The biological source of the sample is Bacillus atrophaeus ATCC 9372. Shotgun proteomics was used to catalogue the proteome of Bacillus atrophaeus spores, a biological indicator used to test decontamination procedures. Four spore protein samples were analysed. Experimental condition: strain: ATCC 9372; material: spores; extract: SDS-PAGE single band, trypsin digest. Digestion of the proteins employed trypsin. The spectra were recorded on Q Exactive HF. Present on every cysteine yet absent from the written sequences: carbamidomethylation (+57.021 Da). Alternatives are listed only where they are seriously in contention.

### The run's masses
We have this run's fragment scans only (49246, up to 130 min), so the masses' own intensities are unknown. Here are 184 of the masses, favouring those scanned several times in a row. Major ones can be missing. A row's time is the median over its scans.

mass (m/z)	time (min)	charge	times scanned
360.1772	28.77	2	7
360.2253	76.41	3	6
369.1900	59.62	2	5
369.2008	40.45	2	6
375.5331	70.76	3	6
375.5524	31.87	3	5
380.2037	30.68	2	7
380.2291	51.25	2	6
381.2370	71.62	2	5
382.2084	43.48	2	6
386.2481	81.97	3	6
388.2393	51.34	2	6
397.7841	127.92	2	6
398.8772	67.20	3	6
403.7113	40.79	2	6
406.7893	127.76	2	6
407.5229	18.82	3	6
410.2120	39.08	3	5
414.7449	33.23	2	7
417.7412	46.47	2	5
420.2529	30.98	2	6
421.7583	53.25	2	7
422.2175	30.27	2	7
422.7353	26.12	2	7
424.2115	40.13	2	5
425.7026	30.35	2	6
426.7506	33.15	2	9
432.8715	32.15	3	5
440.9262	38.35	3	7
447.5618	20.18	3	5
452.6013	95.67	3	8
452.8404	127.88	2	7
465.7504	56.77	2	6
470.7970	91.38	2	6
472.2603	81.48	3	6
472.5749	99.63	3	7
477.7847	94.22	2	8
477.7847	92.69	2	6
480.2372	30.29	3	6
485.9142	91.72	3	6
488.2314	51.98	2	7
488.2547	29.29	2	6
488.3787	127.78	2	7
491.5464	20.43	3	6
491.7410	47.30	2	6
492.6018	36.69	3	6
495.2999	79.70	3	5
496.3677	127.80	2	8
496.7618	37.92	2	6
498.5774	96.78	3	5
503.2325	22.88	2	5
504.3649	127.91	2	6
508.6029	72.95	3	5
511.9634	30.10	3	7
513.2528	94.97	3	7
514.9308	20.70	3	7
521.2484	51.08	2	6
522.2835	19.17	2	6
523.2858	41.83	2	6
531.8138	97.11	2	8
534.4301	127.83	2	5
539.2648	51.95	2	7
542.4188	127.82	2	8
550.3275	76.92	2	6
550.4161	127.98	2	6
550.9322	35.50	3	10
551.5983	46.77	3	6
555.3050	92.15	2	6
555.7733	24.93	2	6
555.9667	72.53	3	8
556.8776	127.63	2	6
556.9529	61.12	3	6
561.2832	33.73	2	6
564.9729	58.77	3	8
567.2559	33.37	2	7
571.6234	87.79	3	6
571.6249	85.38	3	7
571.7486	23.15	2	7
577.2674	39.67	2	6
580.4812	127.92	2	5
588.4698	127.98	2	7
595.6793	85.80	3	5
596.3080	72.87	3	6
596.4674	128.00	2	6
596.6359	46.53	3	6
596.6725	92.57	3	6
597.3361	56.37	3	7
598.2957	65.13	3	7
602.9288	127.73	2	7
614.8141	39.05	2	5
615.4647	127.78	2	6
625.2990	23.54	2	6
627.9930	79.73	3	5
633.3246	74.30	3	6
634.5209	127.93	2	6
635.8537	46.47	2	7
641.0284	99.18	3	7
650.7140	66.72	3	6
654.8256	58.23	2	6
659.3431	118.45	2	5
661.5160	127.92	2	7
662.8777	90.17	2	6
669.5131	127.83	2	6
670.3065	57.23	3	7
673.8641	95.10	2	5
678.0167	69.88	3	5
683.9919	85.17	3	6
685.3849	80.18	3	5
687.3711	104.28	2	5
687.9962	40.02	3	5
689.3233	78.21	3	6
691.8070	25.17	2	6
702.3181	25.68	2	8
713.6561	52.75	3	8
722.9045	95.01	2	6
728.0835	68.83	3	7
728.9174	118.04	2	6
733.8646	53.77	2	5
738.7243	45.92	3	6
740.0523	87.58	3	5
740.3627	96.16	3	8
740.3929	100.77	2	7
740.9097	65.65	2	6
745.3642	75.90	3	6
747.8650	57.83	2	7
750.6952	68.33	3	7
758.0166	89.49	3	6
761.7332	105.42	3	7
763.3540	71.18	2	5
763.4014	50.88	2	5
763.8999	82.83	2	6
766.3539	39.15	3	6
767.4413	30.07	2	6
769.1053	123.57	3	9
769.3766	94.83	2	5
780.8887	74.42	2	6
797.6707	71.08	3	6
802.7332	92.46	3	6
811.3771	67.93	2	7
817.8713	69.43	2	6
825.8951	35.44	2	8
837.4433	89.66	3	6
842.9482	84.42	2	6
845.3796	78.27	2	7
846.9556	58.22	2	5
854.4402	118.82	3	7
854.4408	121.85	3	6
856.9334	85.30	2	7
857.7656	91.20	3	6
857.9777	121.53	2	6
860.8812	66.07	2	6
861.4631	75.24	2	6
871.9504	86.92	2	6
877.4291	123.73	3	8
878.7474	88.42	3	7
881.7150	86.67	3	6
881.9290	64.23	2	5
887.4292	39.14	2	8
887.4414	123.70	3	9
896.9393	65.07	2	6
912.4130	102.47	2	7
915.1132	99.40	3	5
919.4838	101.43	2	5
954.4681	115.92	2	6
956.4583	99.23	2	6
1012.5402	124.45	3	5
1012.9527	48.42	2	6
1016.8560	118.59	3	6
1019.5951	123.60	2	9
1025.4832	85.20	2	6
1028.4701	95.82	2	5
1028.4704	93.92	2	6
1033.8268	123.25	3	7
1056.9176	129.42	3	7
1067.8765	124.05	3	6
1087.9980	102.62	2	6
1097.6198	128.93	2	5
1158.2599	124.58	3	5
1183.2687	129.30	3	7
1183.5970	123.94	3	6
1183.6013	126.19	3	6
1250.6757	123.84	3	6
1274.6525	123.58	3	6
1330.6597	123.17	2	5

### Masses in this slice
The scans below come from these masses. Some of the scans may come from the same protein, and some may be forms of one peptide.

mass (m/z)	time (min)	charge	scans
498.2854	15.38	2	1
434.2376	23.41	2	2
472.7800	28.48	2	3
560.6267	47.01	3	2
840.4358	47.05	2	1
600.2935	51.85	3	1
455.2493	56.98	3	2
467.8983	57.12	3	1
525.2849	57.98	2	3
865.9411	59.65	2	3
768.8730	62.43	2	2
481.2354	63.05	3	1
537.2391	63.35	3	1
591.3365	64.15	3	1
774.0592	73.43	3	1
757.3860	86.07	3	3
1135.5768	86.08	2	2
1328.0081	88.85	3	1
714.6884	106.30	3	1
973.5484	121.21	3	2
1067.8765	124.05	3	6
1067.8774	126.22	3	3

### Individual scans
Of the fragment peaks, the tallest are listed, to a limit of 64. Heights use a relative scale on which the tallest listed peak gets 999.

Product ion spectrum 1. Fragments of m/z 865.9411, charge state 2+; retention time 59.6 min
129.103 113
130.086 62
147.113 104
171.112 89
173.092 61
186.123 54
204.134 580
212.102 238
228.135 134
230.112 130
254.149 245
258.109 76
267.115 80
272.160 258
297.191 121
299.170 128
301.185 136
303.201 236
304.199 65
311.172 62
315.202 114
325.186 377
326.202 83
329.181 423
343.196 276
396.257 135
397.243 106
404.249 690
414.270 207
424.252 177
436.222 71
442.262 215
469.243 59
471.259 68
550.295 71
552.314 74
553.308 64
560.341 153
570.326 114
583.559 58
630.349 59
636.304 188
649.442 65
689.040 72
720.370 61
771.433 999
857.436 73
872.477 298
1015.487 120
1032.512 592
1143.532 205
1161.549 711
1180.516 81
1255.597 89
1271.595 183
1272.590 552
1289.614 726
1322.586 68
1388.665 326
Top hit: IGTAVQECTPNGVTVGK (high)
Labelled peaks: y1-H2O (129.10), y1-NH3 (130.09), y1 (147.11), b2 (171.11), internal-TA (173.09), y2-H2O (186.12), y2 (204.13), internal-PN (212.10), internal-VQ (228.14), internal-GTA (230.11), b3-H2O (254.15), internal-QE (258.11), b3 (272.16), internal-AVQ (299.17), y3 (303.20), a4 (315.20), b4-H2O (325.19), internal-GTAV (329.18), b4 (343.20), y4 (404.25), a5 (414.27), b5-H2O (424.25), b5 (442.26), b6-H2O (552.31), y6 (560.34), b6 (570.33), y12-H2O 2+ (636.30), y8 (771.43), y9 (872.48), y10-NH3 (1015.49), y10 (1032.51), y11-H2O (1143.53), y11 (1161.55), y12-H2O (1271.60), y12-NH3 (1272.59), y12 (1289.61), y13 (1388.67)

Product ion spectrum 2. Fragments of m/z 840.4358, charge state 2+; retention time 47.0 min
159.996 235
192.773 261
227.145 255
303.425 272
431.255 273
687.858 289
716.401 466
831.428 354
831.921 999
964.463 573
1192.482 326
Top hit: CRYQIKDVINQSR (low)
Labelled peaks: y6 (716.40), y7 (831.43), precursor-NH3 2+ (831.92), b7 (964.46)

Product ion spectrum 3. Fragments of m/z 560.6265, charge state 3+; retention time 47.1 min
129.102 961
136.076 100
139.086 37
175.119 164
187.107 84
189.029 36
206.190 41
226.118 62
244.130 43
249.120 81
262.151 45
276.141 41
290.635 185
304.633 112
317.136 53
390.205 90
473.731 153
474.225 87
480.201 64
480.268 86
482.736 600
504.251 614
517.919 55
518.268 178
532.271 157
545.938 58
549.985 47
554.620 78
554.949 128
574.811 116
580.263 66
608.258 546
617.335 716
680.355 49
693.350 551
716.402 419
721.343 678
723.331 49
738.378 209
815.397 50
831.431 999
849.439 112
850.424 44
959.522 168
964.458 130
Top hit: CRYQIKDVINQSR (high)
Labelled peaks: immonium Y (136.08), y1 (175.12), internal-KD (244.13), y2 (262.15), b4 2+ (304.63), b2 (317.14), y3 (390.21), b7-H2O 2+ (473.73), b7-NH3 2+ (474.23), b3 (480.20), y8 2+ (480.27), b7 2+ (482.74), y4 (504.25), b8 2+ (532.27), precursor-H2O 3+ (554.62), precursor-NH3 3+ (554.95), a4 (580.26), b4 (608.26), y5 (617.34), a5 (693.35), y6 (716.40), b5 (721.34), y7 (831.43), b6 (849.44), y8 (959.52), b7 (964.46)

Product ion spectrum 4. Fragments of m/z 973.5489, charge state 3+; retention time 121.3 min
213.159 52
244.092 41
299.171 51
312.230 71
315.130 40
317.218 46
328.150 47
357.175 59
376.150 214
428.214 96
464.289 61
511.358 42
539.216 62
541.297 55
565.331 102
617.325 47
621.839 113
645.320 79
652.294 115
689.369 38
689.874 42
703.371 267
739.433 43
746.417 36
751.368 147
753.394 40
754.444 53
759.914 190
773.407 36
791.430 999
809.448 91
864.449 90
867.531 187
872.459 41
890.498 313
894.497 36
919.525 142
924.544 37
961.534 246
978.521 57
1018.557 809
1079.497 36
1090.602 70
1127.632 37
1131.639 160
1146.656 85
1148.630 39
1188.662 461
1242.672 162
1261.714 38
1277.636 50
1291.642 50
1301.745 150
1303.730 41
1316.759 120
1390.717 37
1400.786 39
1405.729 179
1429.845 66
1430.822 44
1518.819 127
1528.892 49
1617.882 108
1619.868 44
Top hit: KVVLAGGELPYDYLVIGLGAVPETFGIK (high)
Labelled peaks: internal-VL (213.16), internal-GGE (244.09), internal-LAGG (299.17), internal-VVL (312.23), internal-AGGE (315.13), y3 (317.22), internal-PET (328.15), internal-GGEL (357.18), internal-PYD (376.15), y4 (464.29), b5 (511.36), internal-PYDY (539.22), y5 (565.33), b12 2+ (621.84), internal-PETFGI (645.32), internal-PYDYL (652.29), b13 2+ (703.37), internal-PYDYLV (751.37), b8 (754.44), b14 2+ (759.91), y7 (791.43), b15 2+ (809.45), b9 (867.53), y8 (890.50), b17 2+ (894.50), y9 (961.53), y10 (1018.56), y11 (1131.64), y12 (1188.66), b12 (1242.67), y13 (1301.75), b13 (1405.73), b14 (1518.82), b15 (1617.88)

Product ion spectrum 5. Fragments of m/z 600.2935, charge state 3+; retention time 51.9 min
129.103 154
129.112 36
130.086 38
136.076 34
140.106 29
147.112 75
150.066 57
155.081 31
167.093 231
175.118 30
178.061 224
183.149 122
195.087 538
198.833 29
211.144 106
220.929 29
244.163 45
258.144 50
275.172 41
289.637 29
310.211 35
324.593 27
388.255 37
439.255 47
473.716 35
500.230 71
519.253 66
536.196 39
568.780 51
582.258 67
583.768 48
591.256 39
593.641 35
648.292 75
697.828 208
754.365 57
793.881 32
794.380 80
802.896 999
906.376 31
Top hit: GHPIVEEAGFENMRGR (fairly high)
Labelled peaks: immonium R (129.11), a2 (167.09), y1 (175.12), internal-PI-CO (183.15), b2 (195.09), internal-PI (211.14), internal-PIV (310.21), internal-PIVE (439.26), b10 2+ (519.25), b11 2+ (583.77), y11 2+ (648.29), y12 2+ (697.83), y13 2+ (754.37), y14-H2O 2+ (793.88), y14-NH3 2+ (794.38), y14 2+ (802.90)

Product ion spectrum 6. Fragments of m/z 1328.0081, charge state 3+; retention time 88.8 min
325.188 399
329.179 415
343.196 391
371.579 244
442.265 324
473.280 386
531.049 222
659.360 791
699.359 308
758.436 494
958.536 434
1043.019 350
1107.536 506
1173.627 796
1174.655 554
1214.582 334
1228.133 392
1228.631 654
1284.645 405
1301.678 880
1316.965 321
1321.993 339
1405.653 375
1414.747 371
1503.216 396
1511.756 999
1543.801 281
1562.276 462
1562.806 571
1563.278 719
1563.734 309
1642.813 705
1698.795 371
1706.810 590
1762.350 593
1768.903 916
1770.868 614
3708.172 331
Top hit: IGTAVQECTPNGVTVGKKDEEPEQIQSQTVVWAAGVR (fairly high)
Labelled peaks: b4-H2O (325.19), internal-IQS (329.18), b4 (343.20), b5 (442.27), y5 (473.28), y6 (659.36), b7 (699.36), y7 (758.44), y9 (958.54), b20 2+ (1043.02), b21 2+ (1107.54), y11 (1173.63), y22 2+ (1228.13), y22 2+ isotope (1228.63), y12-NH3 (1284.65), y12 (1301.68), precursor-H2O 3+ (1321.99), y13 (1414.75), y28 2+ (1511.76), y29 2+ (1562.28), b29 2+ (1563.28), y31 2+ (1706.81), y32-NH3 2+ (1762.35), y16 (1768.90), y32 2+ (1770.87)

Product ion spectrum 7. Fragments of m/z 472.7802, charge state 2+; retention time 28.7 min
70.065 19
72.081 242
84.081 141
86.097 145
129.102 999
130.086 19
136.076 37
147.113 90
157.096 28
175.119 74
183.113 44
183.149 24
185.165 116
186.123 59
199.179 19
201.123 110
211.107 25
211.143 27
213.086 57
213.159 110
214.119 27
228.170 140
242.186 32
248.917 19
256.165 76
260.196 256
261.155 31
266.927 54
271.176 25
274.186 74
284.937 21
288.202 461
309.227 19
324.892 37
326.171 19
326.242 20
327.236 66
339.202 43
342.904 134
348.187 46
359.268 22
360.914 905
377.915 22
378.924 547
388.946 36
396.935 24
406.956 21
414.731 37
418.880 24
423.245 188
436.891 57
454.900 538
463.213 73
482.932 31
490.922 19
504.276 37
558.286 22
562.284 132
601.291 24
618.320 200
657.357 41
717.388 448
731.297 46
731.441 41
Top hit: VKVNTDLR (high)
Labelled peaks: immonium V (72.08), immonium K-NH3 (84.08), immonium L/I (86.10), y1 (175.12), b2-NH3 (211.14), b2 (228.17), y2-NH3 (271.18), y2 (288.20), b3-H2O (309.23), b3 (327.24), y7-NH3 2+ (414.73), y7 2+ (423.25), y4 (504.28), y5-NH3 (601.29), y5 (618.32), b6 (657.36), y6 (717.39)
Probable second peptide in the scan: EVGVVDSGGK, charge 2, m/z 473.75; its peaks: y1 (147.11), y3 (261.16), y4 (348.19), y5 (463.21), y6 (562.28)

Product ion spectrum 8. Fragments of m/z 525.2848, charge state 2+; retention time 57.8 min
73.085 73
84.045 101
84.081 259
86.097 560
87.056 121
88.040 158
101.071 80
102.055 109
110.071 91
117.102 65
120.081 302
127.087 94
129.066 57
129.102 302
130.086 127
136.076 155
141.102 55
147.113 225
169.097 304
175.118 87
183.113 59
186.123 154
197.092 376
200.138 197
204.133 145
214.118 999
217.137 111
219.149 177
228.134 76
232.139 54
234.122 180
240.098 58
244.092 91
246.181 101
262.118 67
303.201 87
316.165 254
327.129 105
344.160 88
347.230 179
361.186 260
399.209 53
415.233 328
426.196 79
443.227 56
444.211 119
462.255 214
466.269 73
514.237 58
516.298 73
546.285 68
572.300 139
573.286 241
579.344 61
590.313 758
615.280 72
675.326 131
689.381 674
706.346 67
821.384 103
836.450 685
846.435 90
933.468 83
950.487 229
Top hit: VNFVQDTVK (high)
Labelled peaks: immonium Q-NH3 (84.05), immonium K-NH3 (84.08), immonium N (87.06), immonium D (88.04), immonium Q (101.07), immonium F (120.08), y1-H2O (129.10), y1-NH3 (130.09), y1 (147.11), a2 (186.12), b2-NH3 (197.09), internal-VQ-CO (200.14), b2 (214.12), internal-VQ (228.13), internal-NF-CO (234.12), internal-QD (244.09), y2 (246.18), internal-NF (262.12), b3-NH3 (344.16), y3 (347.23), b3 (361.19), b4-NH3 (443.23), internal-VQDT (444.21), y4 (462.26), y5-H2O (572.30), y5-NH3 (573.29), y5 (590.31), y6 (689.38), y7 (836.45), y8-NH3 (933.47), y8 (950.49)

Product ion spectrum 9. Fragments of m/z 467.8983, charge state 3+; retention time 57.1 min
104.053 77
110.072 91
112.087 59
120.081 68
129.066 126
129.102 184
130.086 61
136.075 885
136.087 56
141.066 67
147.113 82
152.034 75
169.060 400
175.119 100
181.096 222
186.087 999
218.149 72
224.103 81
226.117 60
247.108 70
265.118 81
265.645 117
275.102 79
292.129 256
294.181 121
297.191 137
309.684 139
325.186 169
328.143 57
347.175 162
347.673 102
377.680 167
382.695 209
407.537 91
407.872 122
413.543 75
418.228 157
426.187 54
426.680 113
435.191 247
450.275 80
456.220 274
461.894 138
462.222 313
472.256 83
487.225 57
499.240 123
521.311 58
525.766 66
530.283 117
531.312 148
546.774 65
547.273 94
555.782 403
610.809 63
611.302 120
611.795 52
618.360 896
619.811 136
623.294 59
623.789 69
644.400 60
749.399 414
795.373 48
Top hit: no reliable match

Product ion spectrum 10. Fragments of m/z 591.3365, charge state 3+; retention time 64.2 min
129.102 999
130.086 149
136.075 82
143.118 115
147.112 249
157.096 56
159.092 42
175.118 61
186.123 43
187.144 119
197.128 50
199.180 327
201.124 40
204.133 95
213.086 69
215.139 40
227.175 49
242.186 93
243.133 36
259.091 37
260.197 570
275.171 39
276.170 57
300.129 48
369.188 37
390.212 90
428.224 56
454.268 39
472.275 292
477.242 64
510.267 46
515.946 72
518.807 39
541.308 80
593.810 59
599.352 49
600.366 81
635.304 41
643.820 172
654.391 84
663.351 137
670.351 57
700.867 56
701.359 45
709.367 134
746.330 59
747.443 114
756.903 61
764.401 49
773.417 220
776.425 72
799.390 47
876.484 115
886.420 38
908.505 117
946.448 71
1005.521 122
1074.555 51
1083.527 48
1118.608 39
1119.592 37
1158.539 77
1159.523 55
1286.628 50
Top hit: LIKGGGQLEEFKPDIK (high)
Labelled peaks: y1-H2O (129.10), y1-NH3 (130.09), y1 (147.11), internal-KG (186.12), a2 (199.18), internal-PD (213.09), internal-LE-CO (215.14), b2 (227.18), y2-H2O (242.19), internal-LE (243.13), internal-EE (259.09), y2 (260.20), internal-FK (276.17), internal-GGGQ (300.13), y4-H2O (454.27), y4 (472.28), y14 3+ (515.95), y5 (600.37), b7 (654.39), y13 2+ (709.37), y6 (747.44), b14 2+ (756.90), y14 2+ (773.42), y7 (876.48), y8 (1005.52), y9 (1118.61)

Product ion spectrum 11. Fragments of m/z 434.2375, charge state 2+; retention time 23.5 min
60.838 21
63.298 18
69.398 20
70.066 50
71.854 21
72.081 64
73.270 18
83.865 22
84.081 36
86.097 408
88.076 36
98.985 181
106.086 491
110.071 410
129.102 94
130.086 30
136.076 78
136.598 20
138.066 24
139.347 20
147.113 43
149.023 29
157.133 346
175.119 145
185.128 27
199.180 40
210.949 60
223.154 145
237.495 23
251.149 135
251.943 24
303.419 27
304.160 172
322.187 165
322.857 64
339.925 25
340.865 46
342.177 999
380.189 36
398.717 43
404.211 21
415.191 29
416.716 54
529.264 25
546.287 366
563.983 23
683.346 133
Top hit: AIHIEER (high)
Labelled peaks: immonium L/I (86.10), immonium H (110.07), a2 (157.13), y1 (175.12), b2 (185.13), internal-IH-CO (223.15), internal-IH (251.15), y2 (304.16), b3 (322.19), y5 2+ (342.18), internal-HIE (380.19), y6 2+ (398.72), y3-H2O (415.19), y4-NH3 (529.26), y4 (546.29), y5 (683.35)

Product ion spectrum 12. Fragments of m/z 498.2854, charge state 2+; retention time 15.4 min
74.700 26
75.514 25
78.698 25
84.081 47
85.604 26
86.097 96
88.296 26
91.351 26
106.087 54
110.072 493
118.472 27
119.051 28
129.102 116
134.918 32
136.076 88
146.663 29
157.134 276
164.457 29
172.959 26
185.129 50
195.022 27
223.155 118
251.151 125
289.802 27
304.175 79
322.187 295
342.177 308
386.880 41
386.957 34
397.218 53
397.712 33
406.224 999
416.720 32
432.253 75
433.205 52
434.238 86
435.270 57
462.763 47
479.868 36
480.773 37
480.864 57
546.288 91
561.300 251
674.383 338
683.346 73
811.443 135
Compared with scan 11, the neutral mass is about 128.10 Da heavier. The peaks in common include that scan's b2 and b3. Shifted by that mass, divided by the ion's charge: that scan's y2 to 432.25 (y3 here), y4 to 674.38 (y5 here), y5 to 811.44 (y6 here), y5 2+ to 406.22 (y6 2+ here), y6 2+ to 462.76 (y7 2+ here).
Top hit: AIHIEERK (high)
Labelled peaks: immonium K-NH3 (84.08), immonium L/I (86.10), immonium H (110.07), y1-H2O (129.10), a2 (157.13), b2 (185.13), internal-IH-CO (223.16), internal-IH (251.15), b3-H2O (304.18), b3 (322.19), y6-H2O 2+ (397.22), y6-NH3 2+ (397.71), y6 2+ (406.22), b7-NH3 2+ (416.72), y3 (432.25), b4 (435.27), y7 2+ (462.76), y4 (561.30), y5 (674.38), y6 (811.44)

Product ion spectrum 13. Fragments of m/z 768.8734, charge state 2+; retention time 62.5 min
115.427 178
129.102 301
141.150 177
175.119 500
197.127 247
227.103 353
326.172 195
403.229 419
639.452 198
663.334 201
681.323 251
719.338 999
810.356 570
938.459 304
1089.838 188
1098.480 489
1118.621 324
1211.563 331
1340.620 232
Top hit: VPELCKEYDIDR (high)
Labelled peaks: y1 (175.12), b2 (197.13), internal-PE (227.10), b3 (326.17), y3 (403.23), y5 (681.32), y11 2+ (719.34), y6 (810.36), y7 (938.46), y8 (1098.48), y9 (1211.56), y10 (1340.62)

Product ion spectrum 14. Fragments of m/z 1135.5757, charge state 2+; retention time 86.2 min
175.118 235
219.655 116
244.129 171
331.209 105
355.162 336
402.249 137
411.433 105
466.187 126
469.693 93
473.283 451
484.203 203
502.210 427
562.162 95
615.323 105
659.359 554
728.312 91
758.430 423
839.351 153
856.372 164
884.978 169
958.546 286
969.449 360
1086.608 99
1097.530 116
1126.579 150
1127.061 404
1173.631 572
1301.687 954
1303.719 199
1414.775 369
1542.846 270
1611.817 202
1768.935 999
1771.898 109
Relative to scan 6, this peptide measures about 1711.87 Da lighter. The peaks in common include that scan's y5, y6, y7, y9, y11, y12, y13 and y16.
Top hit: KDEEPEQIQSQTVVWAAGVR (high)
Labelled peaks: y1 (175.12), b2 (244.13), y3 (331.21), b3-H2O (355.16), y4 (402.25), y5 (473.28), b4-H2O (484.20), b4 (502.21), y6 (659.36), b6 (728.31), y7 (758.43), b7-NH3 (839.35), b7 (856.37), y16 2+ (884.98), y9 (958.55), b8 (969.45), y10 (1086.61), b9 (1097.53), precursor-H2O 2+ (1126.58), precursor-NH3 2+ (1127.06), y11 (1173.63), y12 (1301.69), y13 (1414.78), y14 (1542.85), b14 (1611.82), y16 (1768.94)

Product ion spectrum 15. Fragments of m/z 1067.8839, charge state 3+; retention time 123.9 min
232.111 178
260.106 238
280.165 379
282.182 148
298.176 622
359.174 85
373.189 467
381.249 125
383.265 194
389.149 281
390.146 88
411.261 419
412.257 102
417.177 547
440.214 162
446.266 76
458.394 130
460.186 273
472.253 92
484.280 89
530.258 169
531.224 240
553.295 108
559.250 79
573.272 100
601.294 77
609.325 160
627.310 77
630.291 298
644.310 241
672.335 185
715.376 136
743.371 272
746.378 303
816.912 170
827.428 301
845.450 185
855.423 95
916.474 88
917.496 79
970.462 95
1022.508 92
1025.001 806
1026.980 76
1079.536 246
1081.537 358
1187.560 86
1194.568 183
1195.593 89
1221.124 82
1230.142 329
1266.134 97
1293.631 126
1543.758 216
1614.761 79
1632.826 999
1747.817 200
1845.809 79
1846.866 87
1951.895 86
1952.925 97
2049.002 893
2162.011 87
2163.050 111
Top hit: IVCVEAAPTVLPGFDPELVDYAVHYLEGK (fairly high)
Labelled peaks: internal-VC-CO (232.11), internal-VC (260.11), internal-PTV-H2O (280.17), internal-PTV (298.18), internal-VCV (359.17), b3 (373.19), internal-CVE (389.15), internal-PTVL (411.26), internal-PGFD (417.18), y4 (446.27), internal-CVEA (460.19), b4 (472.25), b5 (601.29), y5 (609.33), b6 (672.34), a7 (715.38), b7 (743.37), y6 (746.38), y14 2+ (816.91), y7-H2O (827.43), y7 (845.45), y8 (916.47), b10-H2O (1022.51), y18 2+ (1025.00), y9 (1079.54), y19 2+ (1081.54), y10 (1194.57), y22-H2O 2+ (1221.12), y22 2+ (1230.14), y11 (1293.63), y14 (1632.83), y15 (1747.82), y17 (1951.90), y18 (2049.00)

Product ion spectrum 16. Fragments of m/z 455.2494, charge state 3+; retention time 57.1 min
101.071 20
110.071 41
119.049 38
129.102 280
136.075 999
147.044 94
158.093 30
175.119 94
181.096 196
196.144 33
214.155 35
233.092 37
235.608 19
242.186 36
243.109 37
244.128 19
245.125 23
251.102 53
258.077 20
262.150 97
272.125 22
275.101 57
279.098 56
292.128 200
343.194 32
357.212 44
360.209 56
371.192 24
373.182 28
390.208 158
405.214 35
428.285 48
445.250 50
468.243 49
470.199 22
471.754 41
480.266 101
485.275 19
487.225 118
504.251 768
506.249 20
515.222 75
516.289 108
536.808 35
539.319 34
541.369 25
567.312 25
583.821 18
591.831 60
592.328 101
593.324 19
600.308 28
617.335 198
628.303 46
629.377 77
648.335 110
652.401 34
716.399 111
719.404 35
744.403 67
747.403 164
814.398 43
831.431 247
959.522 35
Relative to scan 3, the neutral mass is about 316.13 Da lighter. Recurring here: that scan's y2, y3, y4, y5, y6, y7, y8 and y8 2+. Moved by the same mass: that scan's b4 to 292.13 (b2 here), b5 to 405.21 (b3 here), b7 to 648.34 (b5 here).
Top hit: YQIKDVINQSR (high)
Labelled peaks: immonium Q (101.07), immonium Y (136.08), y1-NH3 (158.09), y1 (175.12), internal-IK (242.19), internal-NQ (243.11), internal-KD (244.13), y2-NH3 (245.13), y2 (262.15), b2-NH3 (275.10), b2 (292.13), internal-KDV (343.19), internal-IKD (357.21), y3-NH3 (373.18), y3 (390.21), b3 (405.21), y8-NH3 2+ (471.75), y8 2+ (480.27), y4-NH3 (487.23), y4 (504.25), y9 2+ (536.81), y10-H2O 2+ (591.83), y10-NH3 2+ (592.33), y5-NH3 (600.31), y5 (617.34), b5 (648.34), y6 (716.40), a6 (719.40), b6 (747.40), y7-NH3 (814.40), y7 (831.43), y8 (959.52)

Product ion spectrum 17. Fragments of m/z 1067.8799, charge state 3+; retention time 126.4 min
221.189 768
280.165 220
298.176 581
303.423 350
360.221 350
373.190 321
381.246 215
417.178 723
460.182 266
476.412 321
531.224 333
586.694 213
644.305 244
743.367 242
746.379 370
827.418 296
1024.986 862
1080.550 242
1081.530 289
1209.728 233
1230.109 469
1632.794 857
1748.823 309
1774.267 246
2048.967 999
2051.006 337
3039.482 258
The same precursor as scan 15, but 3 min later. The peaks in common include that scan's b3, b7, y6, y14, y18, y18 2+ and y19 2+.
Top hit: IVCVEAAPTVLPGFDPELVDYAVHYLEGK (low)
Labelled peaks: b3 (373.19), internal-CVEA (460.18), b7 (743.37), y6 (746.38), y7-H2O (827.42), y18 2+ (1024.99), y19 2+ (1081.53), y22 2+ (1230.11), y14 (1632.79), y18 (2048.97)

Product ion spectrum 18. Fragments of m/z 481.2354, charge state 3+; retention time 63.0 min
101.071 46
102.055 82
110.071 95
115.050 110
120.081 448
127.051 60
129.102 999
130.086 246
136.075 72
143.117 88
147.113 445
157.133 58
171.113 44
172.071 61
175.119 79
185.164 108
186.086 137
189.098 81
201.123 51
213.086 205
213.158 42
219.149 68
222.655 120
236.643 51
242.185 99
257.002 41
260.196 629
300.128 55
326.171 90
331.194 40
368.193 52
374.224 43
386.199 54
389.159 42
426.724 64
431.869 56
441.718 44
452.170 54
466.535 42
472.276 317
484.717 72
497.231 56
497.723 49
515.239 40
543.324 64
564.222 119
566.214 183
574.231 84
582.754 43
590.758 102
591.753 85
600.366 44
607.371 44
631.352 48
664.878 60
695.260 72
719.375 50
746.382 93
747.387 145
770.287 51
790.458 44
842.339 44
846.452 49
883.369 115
Compared with scan 10, the neutral mass is about 330.30 Da lighter. Recurring here: scan 10's y1, y2, y4 and y5. Shifted by that mass, divided by the ion's charge: that scan's b14 2+ to 591.75 (b11 2+ here).
Top hit: GGGQLEEFKPDIK + an aluminium ion in place of three protons (+23.958 Da) (site open) (fairly high)
Labelled peaks: immonium Q (101.07), immonium E (102.06), b2 (115.05), immonium F (120.08), y1-H2O (129.10), y1-NH3 (130.09), y1 (147.11), b3 (172.07), internal-GQ (186.09), internal-PD (213.09), y4 2+ (236.64), y2-H2O (242.19), y2 (260.20), b4 (300.13), internal-PDI (326.17), y6 2+ (374.22), internal-GQLE(al) (452.17), y4 (472.28), y8 2+ (515.24), b6 (566.21), b11-H2O 2+ (582.75), b11 2+ (591.75), y5 (600.37), b7 (695.26)

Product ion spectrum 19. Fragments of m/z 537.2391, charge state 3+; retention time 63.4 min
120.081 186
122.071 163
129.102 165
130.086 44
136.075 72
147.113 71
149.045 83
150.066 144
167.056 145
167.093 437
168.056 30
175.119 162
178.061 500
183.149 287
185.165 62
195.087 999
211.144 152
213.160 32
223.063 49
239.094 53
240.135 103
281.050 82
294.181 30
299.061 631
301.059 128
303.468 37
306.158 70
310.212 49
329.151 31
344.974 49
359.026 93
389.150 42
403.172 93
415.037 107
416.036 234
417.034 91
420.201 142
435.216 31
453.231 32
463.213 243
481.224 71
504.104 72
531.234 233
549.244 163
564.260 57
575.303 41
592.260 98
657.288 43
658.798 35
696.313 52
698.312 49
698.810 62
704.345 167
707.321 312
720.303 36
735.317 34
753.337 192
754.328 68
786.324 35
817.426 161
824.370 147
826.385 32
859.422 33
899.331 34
Top hit: GHPIVEEAGFENMR with an aluminium ion in place of three protons (+23.958 Da); the site is not settled (fairly high)
Labelled peaks: immonium F (120.08), a2 (167.09), y1 (175.12), b2 (195.09), y2 (306.16), internal-PIV (310.21), b6 2+ (329.15), y3-NH3 (403.17), y3 (420.20), internal-PIVE(al) (463.21), b10 2+ (531.23), y4 (549.24), b6 (657.29), y5 (696.31), y6-H2O (735.32), y6 (753.34), y7 (824.37)

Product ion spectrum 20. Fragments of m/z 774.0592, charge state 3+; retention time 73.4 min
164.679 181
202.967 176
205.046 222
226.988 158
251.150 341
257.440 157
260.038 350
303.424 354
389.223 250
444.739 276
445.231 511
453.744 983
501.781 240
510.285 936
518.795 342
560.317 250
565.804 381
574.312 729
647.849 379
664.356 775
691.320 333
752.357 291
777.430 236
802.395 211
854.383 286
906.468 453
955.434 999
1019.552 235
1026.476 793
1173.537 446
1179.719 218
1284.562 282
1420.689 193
Top hit: QLREHIELQFATYNTEAEK (high)
Labelled peaks: internal-HI (251.15), b6 2+ (389.22), b7-H2O 2+ (444.74), b7-NH3 2+ (445.23), b7 2+ (453.74), b8-NH3 2+ (501.78), b8 2+ (510.29), b9-NH3 2+ (565.80), b9 2+ (574.31), b10 2+ (647.85), b5 (664.36), y6 (691.32), b6 (777.43), y7 (854.38), b7 (906.47), y8 (955.43), b8 (1019.55), y9 (1026.48), y10 (1173.54), y11-NH3 (1284.56)

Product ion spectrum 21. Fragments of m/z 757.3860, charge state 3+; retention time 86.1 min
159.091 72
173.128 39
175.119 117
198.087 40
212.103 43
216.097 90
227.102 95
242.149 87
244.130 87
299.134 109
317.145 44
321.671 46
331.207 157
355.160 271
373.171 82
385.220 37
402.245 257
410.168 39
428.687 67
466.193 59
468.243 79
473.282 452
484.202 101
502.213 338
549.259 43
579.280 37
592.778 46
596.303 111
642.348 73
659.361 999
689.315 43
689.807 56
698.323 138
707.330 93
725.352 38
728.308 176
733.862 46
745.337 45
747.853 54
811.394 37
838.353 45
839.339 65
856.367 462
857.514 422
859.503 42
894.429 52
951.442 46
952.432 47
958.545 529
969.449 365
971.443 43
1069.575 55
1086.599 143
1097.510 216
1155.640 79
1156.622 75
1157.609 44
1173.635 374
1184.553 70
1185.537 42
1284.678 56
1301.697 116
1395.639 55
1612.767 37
The same neutral mass as scan 14, at another charge and at about the same time. Recurring here: scan 14's y3, y4, y5, y6, y9, y10, y11 and y12.
Top hit: KDEEPEQIQSQTVVWAAGVR (high)
Labelled peaks: immonium W (159.09), y1 (175.12), internal-QS-H2O (198.09), internal-QS (216.10), b2-NH3 (227.10), internal-QI (242.15), b2 (244.13), internal-SQT-H2O (299.13), internal-SQT (317.15), y6-NH3 2+ (321.67), y3 (331.21), b3-H2O (355.16), b3 (373.17), y4-NH3 (385.22), y4 (402.25), b7 2+ (428.69), internal-PEQI (468.24), y5 (473.28), b4-H2O (484.20), b4 (502.21), b9 2+ (549.26), b10 2+ (592.78), internal-PEQIQ (596.30), y6 (659.36), b12-H2O 2+ (698.32), b12 2+ (707.33), b6 (728.31), b13-H2O 2+ (747.85), b7-H2O (838.35), b7-NH3 (839.34), b7 (856.37), b8-H2O (951.44), b8-NH3 (952.43), y9 (958.55), b8 (969.45), y10-NH3 (1069.58), y10 (1086.60), b9 (1097.51), y11 (1173.64), y12-NH3 (1284.68), y12 (1301.70), b12-H2O (1395.64)

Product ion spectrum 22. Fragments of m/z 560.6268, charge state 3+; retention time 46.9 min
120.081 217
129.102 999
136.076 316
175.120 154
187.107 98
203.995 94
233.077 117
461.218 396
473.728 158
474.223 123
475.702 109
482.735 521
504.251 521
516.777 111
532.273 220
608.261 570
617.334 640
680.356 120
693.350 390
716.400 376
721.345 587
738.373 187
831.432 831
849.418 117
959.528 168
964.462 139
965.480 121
The same precursor as scan 3 and at about the same time. Shared peaks include scan 3's b7 2+, b8 2+, y1, y4, y5, y6, y7 and y8.
Top hit: CRYQIKDVINQSR (high)
Labelled peaks: immonium Y (136.08), y1 (175.12), b7-H2O 2+ (473.73), b7-NH3 2+ (474.22), b7 2+ (482.74), y4 (504.25), b8 2+ (532.27), b4 (608.26), y5 (617.33), a5 (693.35), y6 (716.40), b5 (721.35), y7 (831.43), y8 (959.53), b7 (964.46)

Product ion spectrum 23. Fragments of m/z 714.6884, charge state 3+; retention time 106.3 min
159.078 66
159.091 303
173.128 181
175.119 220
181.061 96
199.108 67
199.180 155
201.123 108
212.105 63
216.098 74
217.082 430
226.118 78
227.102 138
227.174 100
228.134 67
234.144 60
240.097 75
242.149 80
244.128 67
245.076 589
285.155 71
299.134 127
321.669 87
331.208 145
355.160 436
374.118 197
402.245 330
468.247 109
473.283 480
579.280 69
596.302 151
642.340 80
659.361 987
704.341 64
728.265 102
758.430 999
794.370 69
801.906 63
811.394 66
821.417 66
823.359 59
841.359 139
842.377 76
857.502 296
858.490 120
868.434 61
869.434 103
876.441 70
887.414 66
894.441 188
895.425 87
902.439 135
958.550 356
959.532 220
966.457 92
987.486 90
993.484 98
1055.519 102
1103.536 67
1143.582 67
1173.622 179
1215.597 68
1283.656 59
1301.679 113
Relative to scan 21, this peptide measures about 128.09 Da lighter. Recurring here: scan 21's y1, y3, y4, y5, y6, y9, y11 and y12. Moved by the same mass: that scan's b3 to 245.08 (b2 here), b4 to 374.12 (b3 here), b7 to 728.27 (b6 here), b8 to 841.36 (b7 here).
Top hit: DEEPEQIQSQTVVWAAGVR (high)
Labelled peaks: immonium W (159.09), internal-TV-CO (173.13), y1 (175.12), internal-EP-CO (199.11), internal-TV (201.12), internal-QS (216.10), a2 (217.08), internal-EP (227.10), internal-AGV (228.13), internal-QI (242.15), b2 (245.08), y6-NH3 2+ (321.67), y3 (331.21), internal-PEQ (355.16), b3 (374.12), y4 (402.25), internal-PEQI (468.25), y5 (473.28), internal-PEQIQ (596.30), y6-NH3 (642.34), y6 (659.36), b6 (728.27), y7 (758.43), b7 (841.36), y8 (857.50), y9 (958.55), y11 (1173.62), y12 (1301.68)

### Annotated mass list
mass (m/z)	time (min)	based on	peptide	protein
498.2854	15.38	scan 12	AIHIEERK	NAD-disulfide oxidoreductase (A0ABM5M0M1)
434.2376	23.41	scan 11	AIHIEER	NAD-disulfide oxidoreductase (A0ABM5M0M1)
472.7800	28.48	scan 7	VKVNTDLR	NAD-disulfide oxidoreductase (A0ABM5M0M1)
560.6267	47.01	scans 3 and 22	CRYQIKDVINQSR	NAD-disulfide oxidoreductase (A0ABM5M0M1)
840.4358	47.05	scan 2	CRYQIKDVINQSR (uncertain)	NAD-disulfide oxidoreductase (A0ABM5M0M1), if the peptide is right
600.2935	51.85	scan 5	GHPIVEEAGFENMRGR	NAD-disulfide oxidoreductase (A0ABM5M0M1)
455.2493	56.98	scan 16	YQIKDVINQSR	NAD-disulfide oxidoreductase (A0ABM5M0M1)
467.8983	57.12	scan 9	unknown	-
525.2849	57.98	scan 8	VNFVQDTVK	NAD-disulfide oxidoreductase (A0ABM5M0M1)
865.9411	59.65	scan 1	IGTAVQECTPNGVTVGK	NAD-disulfide oxidoreductase (A0ABM5M0M1)
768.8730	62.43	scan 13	VPELCKEYDIDR	NAD-disulfide oxidoreductase (A0ABM5M0M1)
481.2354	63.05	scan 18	GGGQLEEFKPDIK, carrying an aluminium ion in place of three protons (+23.958 Da) at an undetermined site	NAD-disulfide oxidoreductase (A0ABM5M0M1)
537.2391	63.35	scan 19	GHPIVEEAGFENMR plus an aluminium ion in place of three protons (+23.958 Da), site not determined	NAD-disulfide oxidoreductase (A0ABM5M0M1)
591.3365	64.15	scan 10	LIKGGGQLEEFKPDIK	NAD-disulfide oxidoreductase (A0ABM5M0M1)
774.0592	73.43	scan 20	QLREHIELQFATYNTEAEK	NAD-disulfide oxidoreductase (A0ABM5M0M1)
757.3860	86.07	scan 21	KDEEPEQIQSQTVVWAAGVR	NAD-disulfide oxidoreductase (A0ABM5M0M1)
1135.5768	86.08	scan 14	KDEEPEQIQSQTVVWAAGVR	NAD-disulfide oxidoreductase (A0ABM5M0M1)
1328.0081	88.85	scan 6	IGTAVQECTPNGVTVGKKDEEPEQIQSQTVVWAAGVR	NAD-disulfide oxidoreductase (A0ABM5M0M1)
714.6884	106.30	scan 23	DEEPEQIQSQTVVWAAGVR	NAD-disulfide oxidoreductase (A0ABM5M0M1)
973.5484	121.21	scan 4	KVVLAGGELPYDYLVIGLGAVPETFGIK	NAD-disulfide oxidoreductase (A0ABM5M0M1)
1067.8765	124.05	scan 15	IVCVEAAPTVLPGFDPELVDYAVHYLEGK	NAD-disulfide oxidoreductase (A0ABM5M0M1)
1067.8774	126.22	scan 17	IVCVEAAPTVLPGFDPELVDYAVHYLEGK (uncertain)	NAD-disulfide oxidoreductase (A0ABM5M0M1), if the peptide is right

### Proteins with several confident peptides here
- Scans 1, 3, 4, 5, 6, 7, 8, 10, 11, 12, 13, 14, 15, 16, 18, 19, 20, 21, 22 and 23: 18 peptides of NAD-disulfide oxidoreductase (BATR1942_13880, A0ABM5M0M1). These scans cover residues 63-119, 136-154, 181-192, 197-225, 231-291 and 337-352 of its 407 residues. Scans 2 and 17 may belong here too.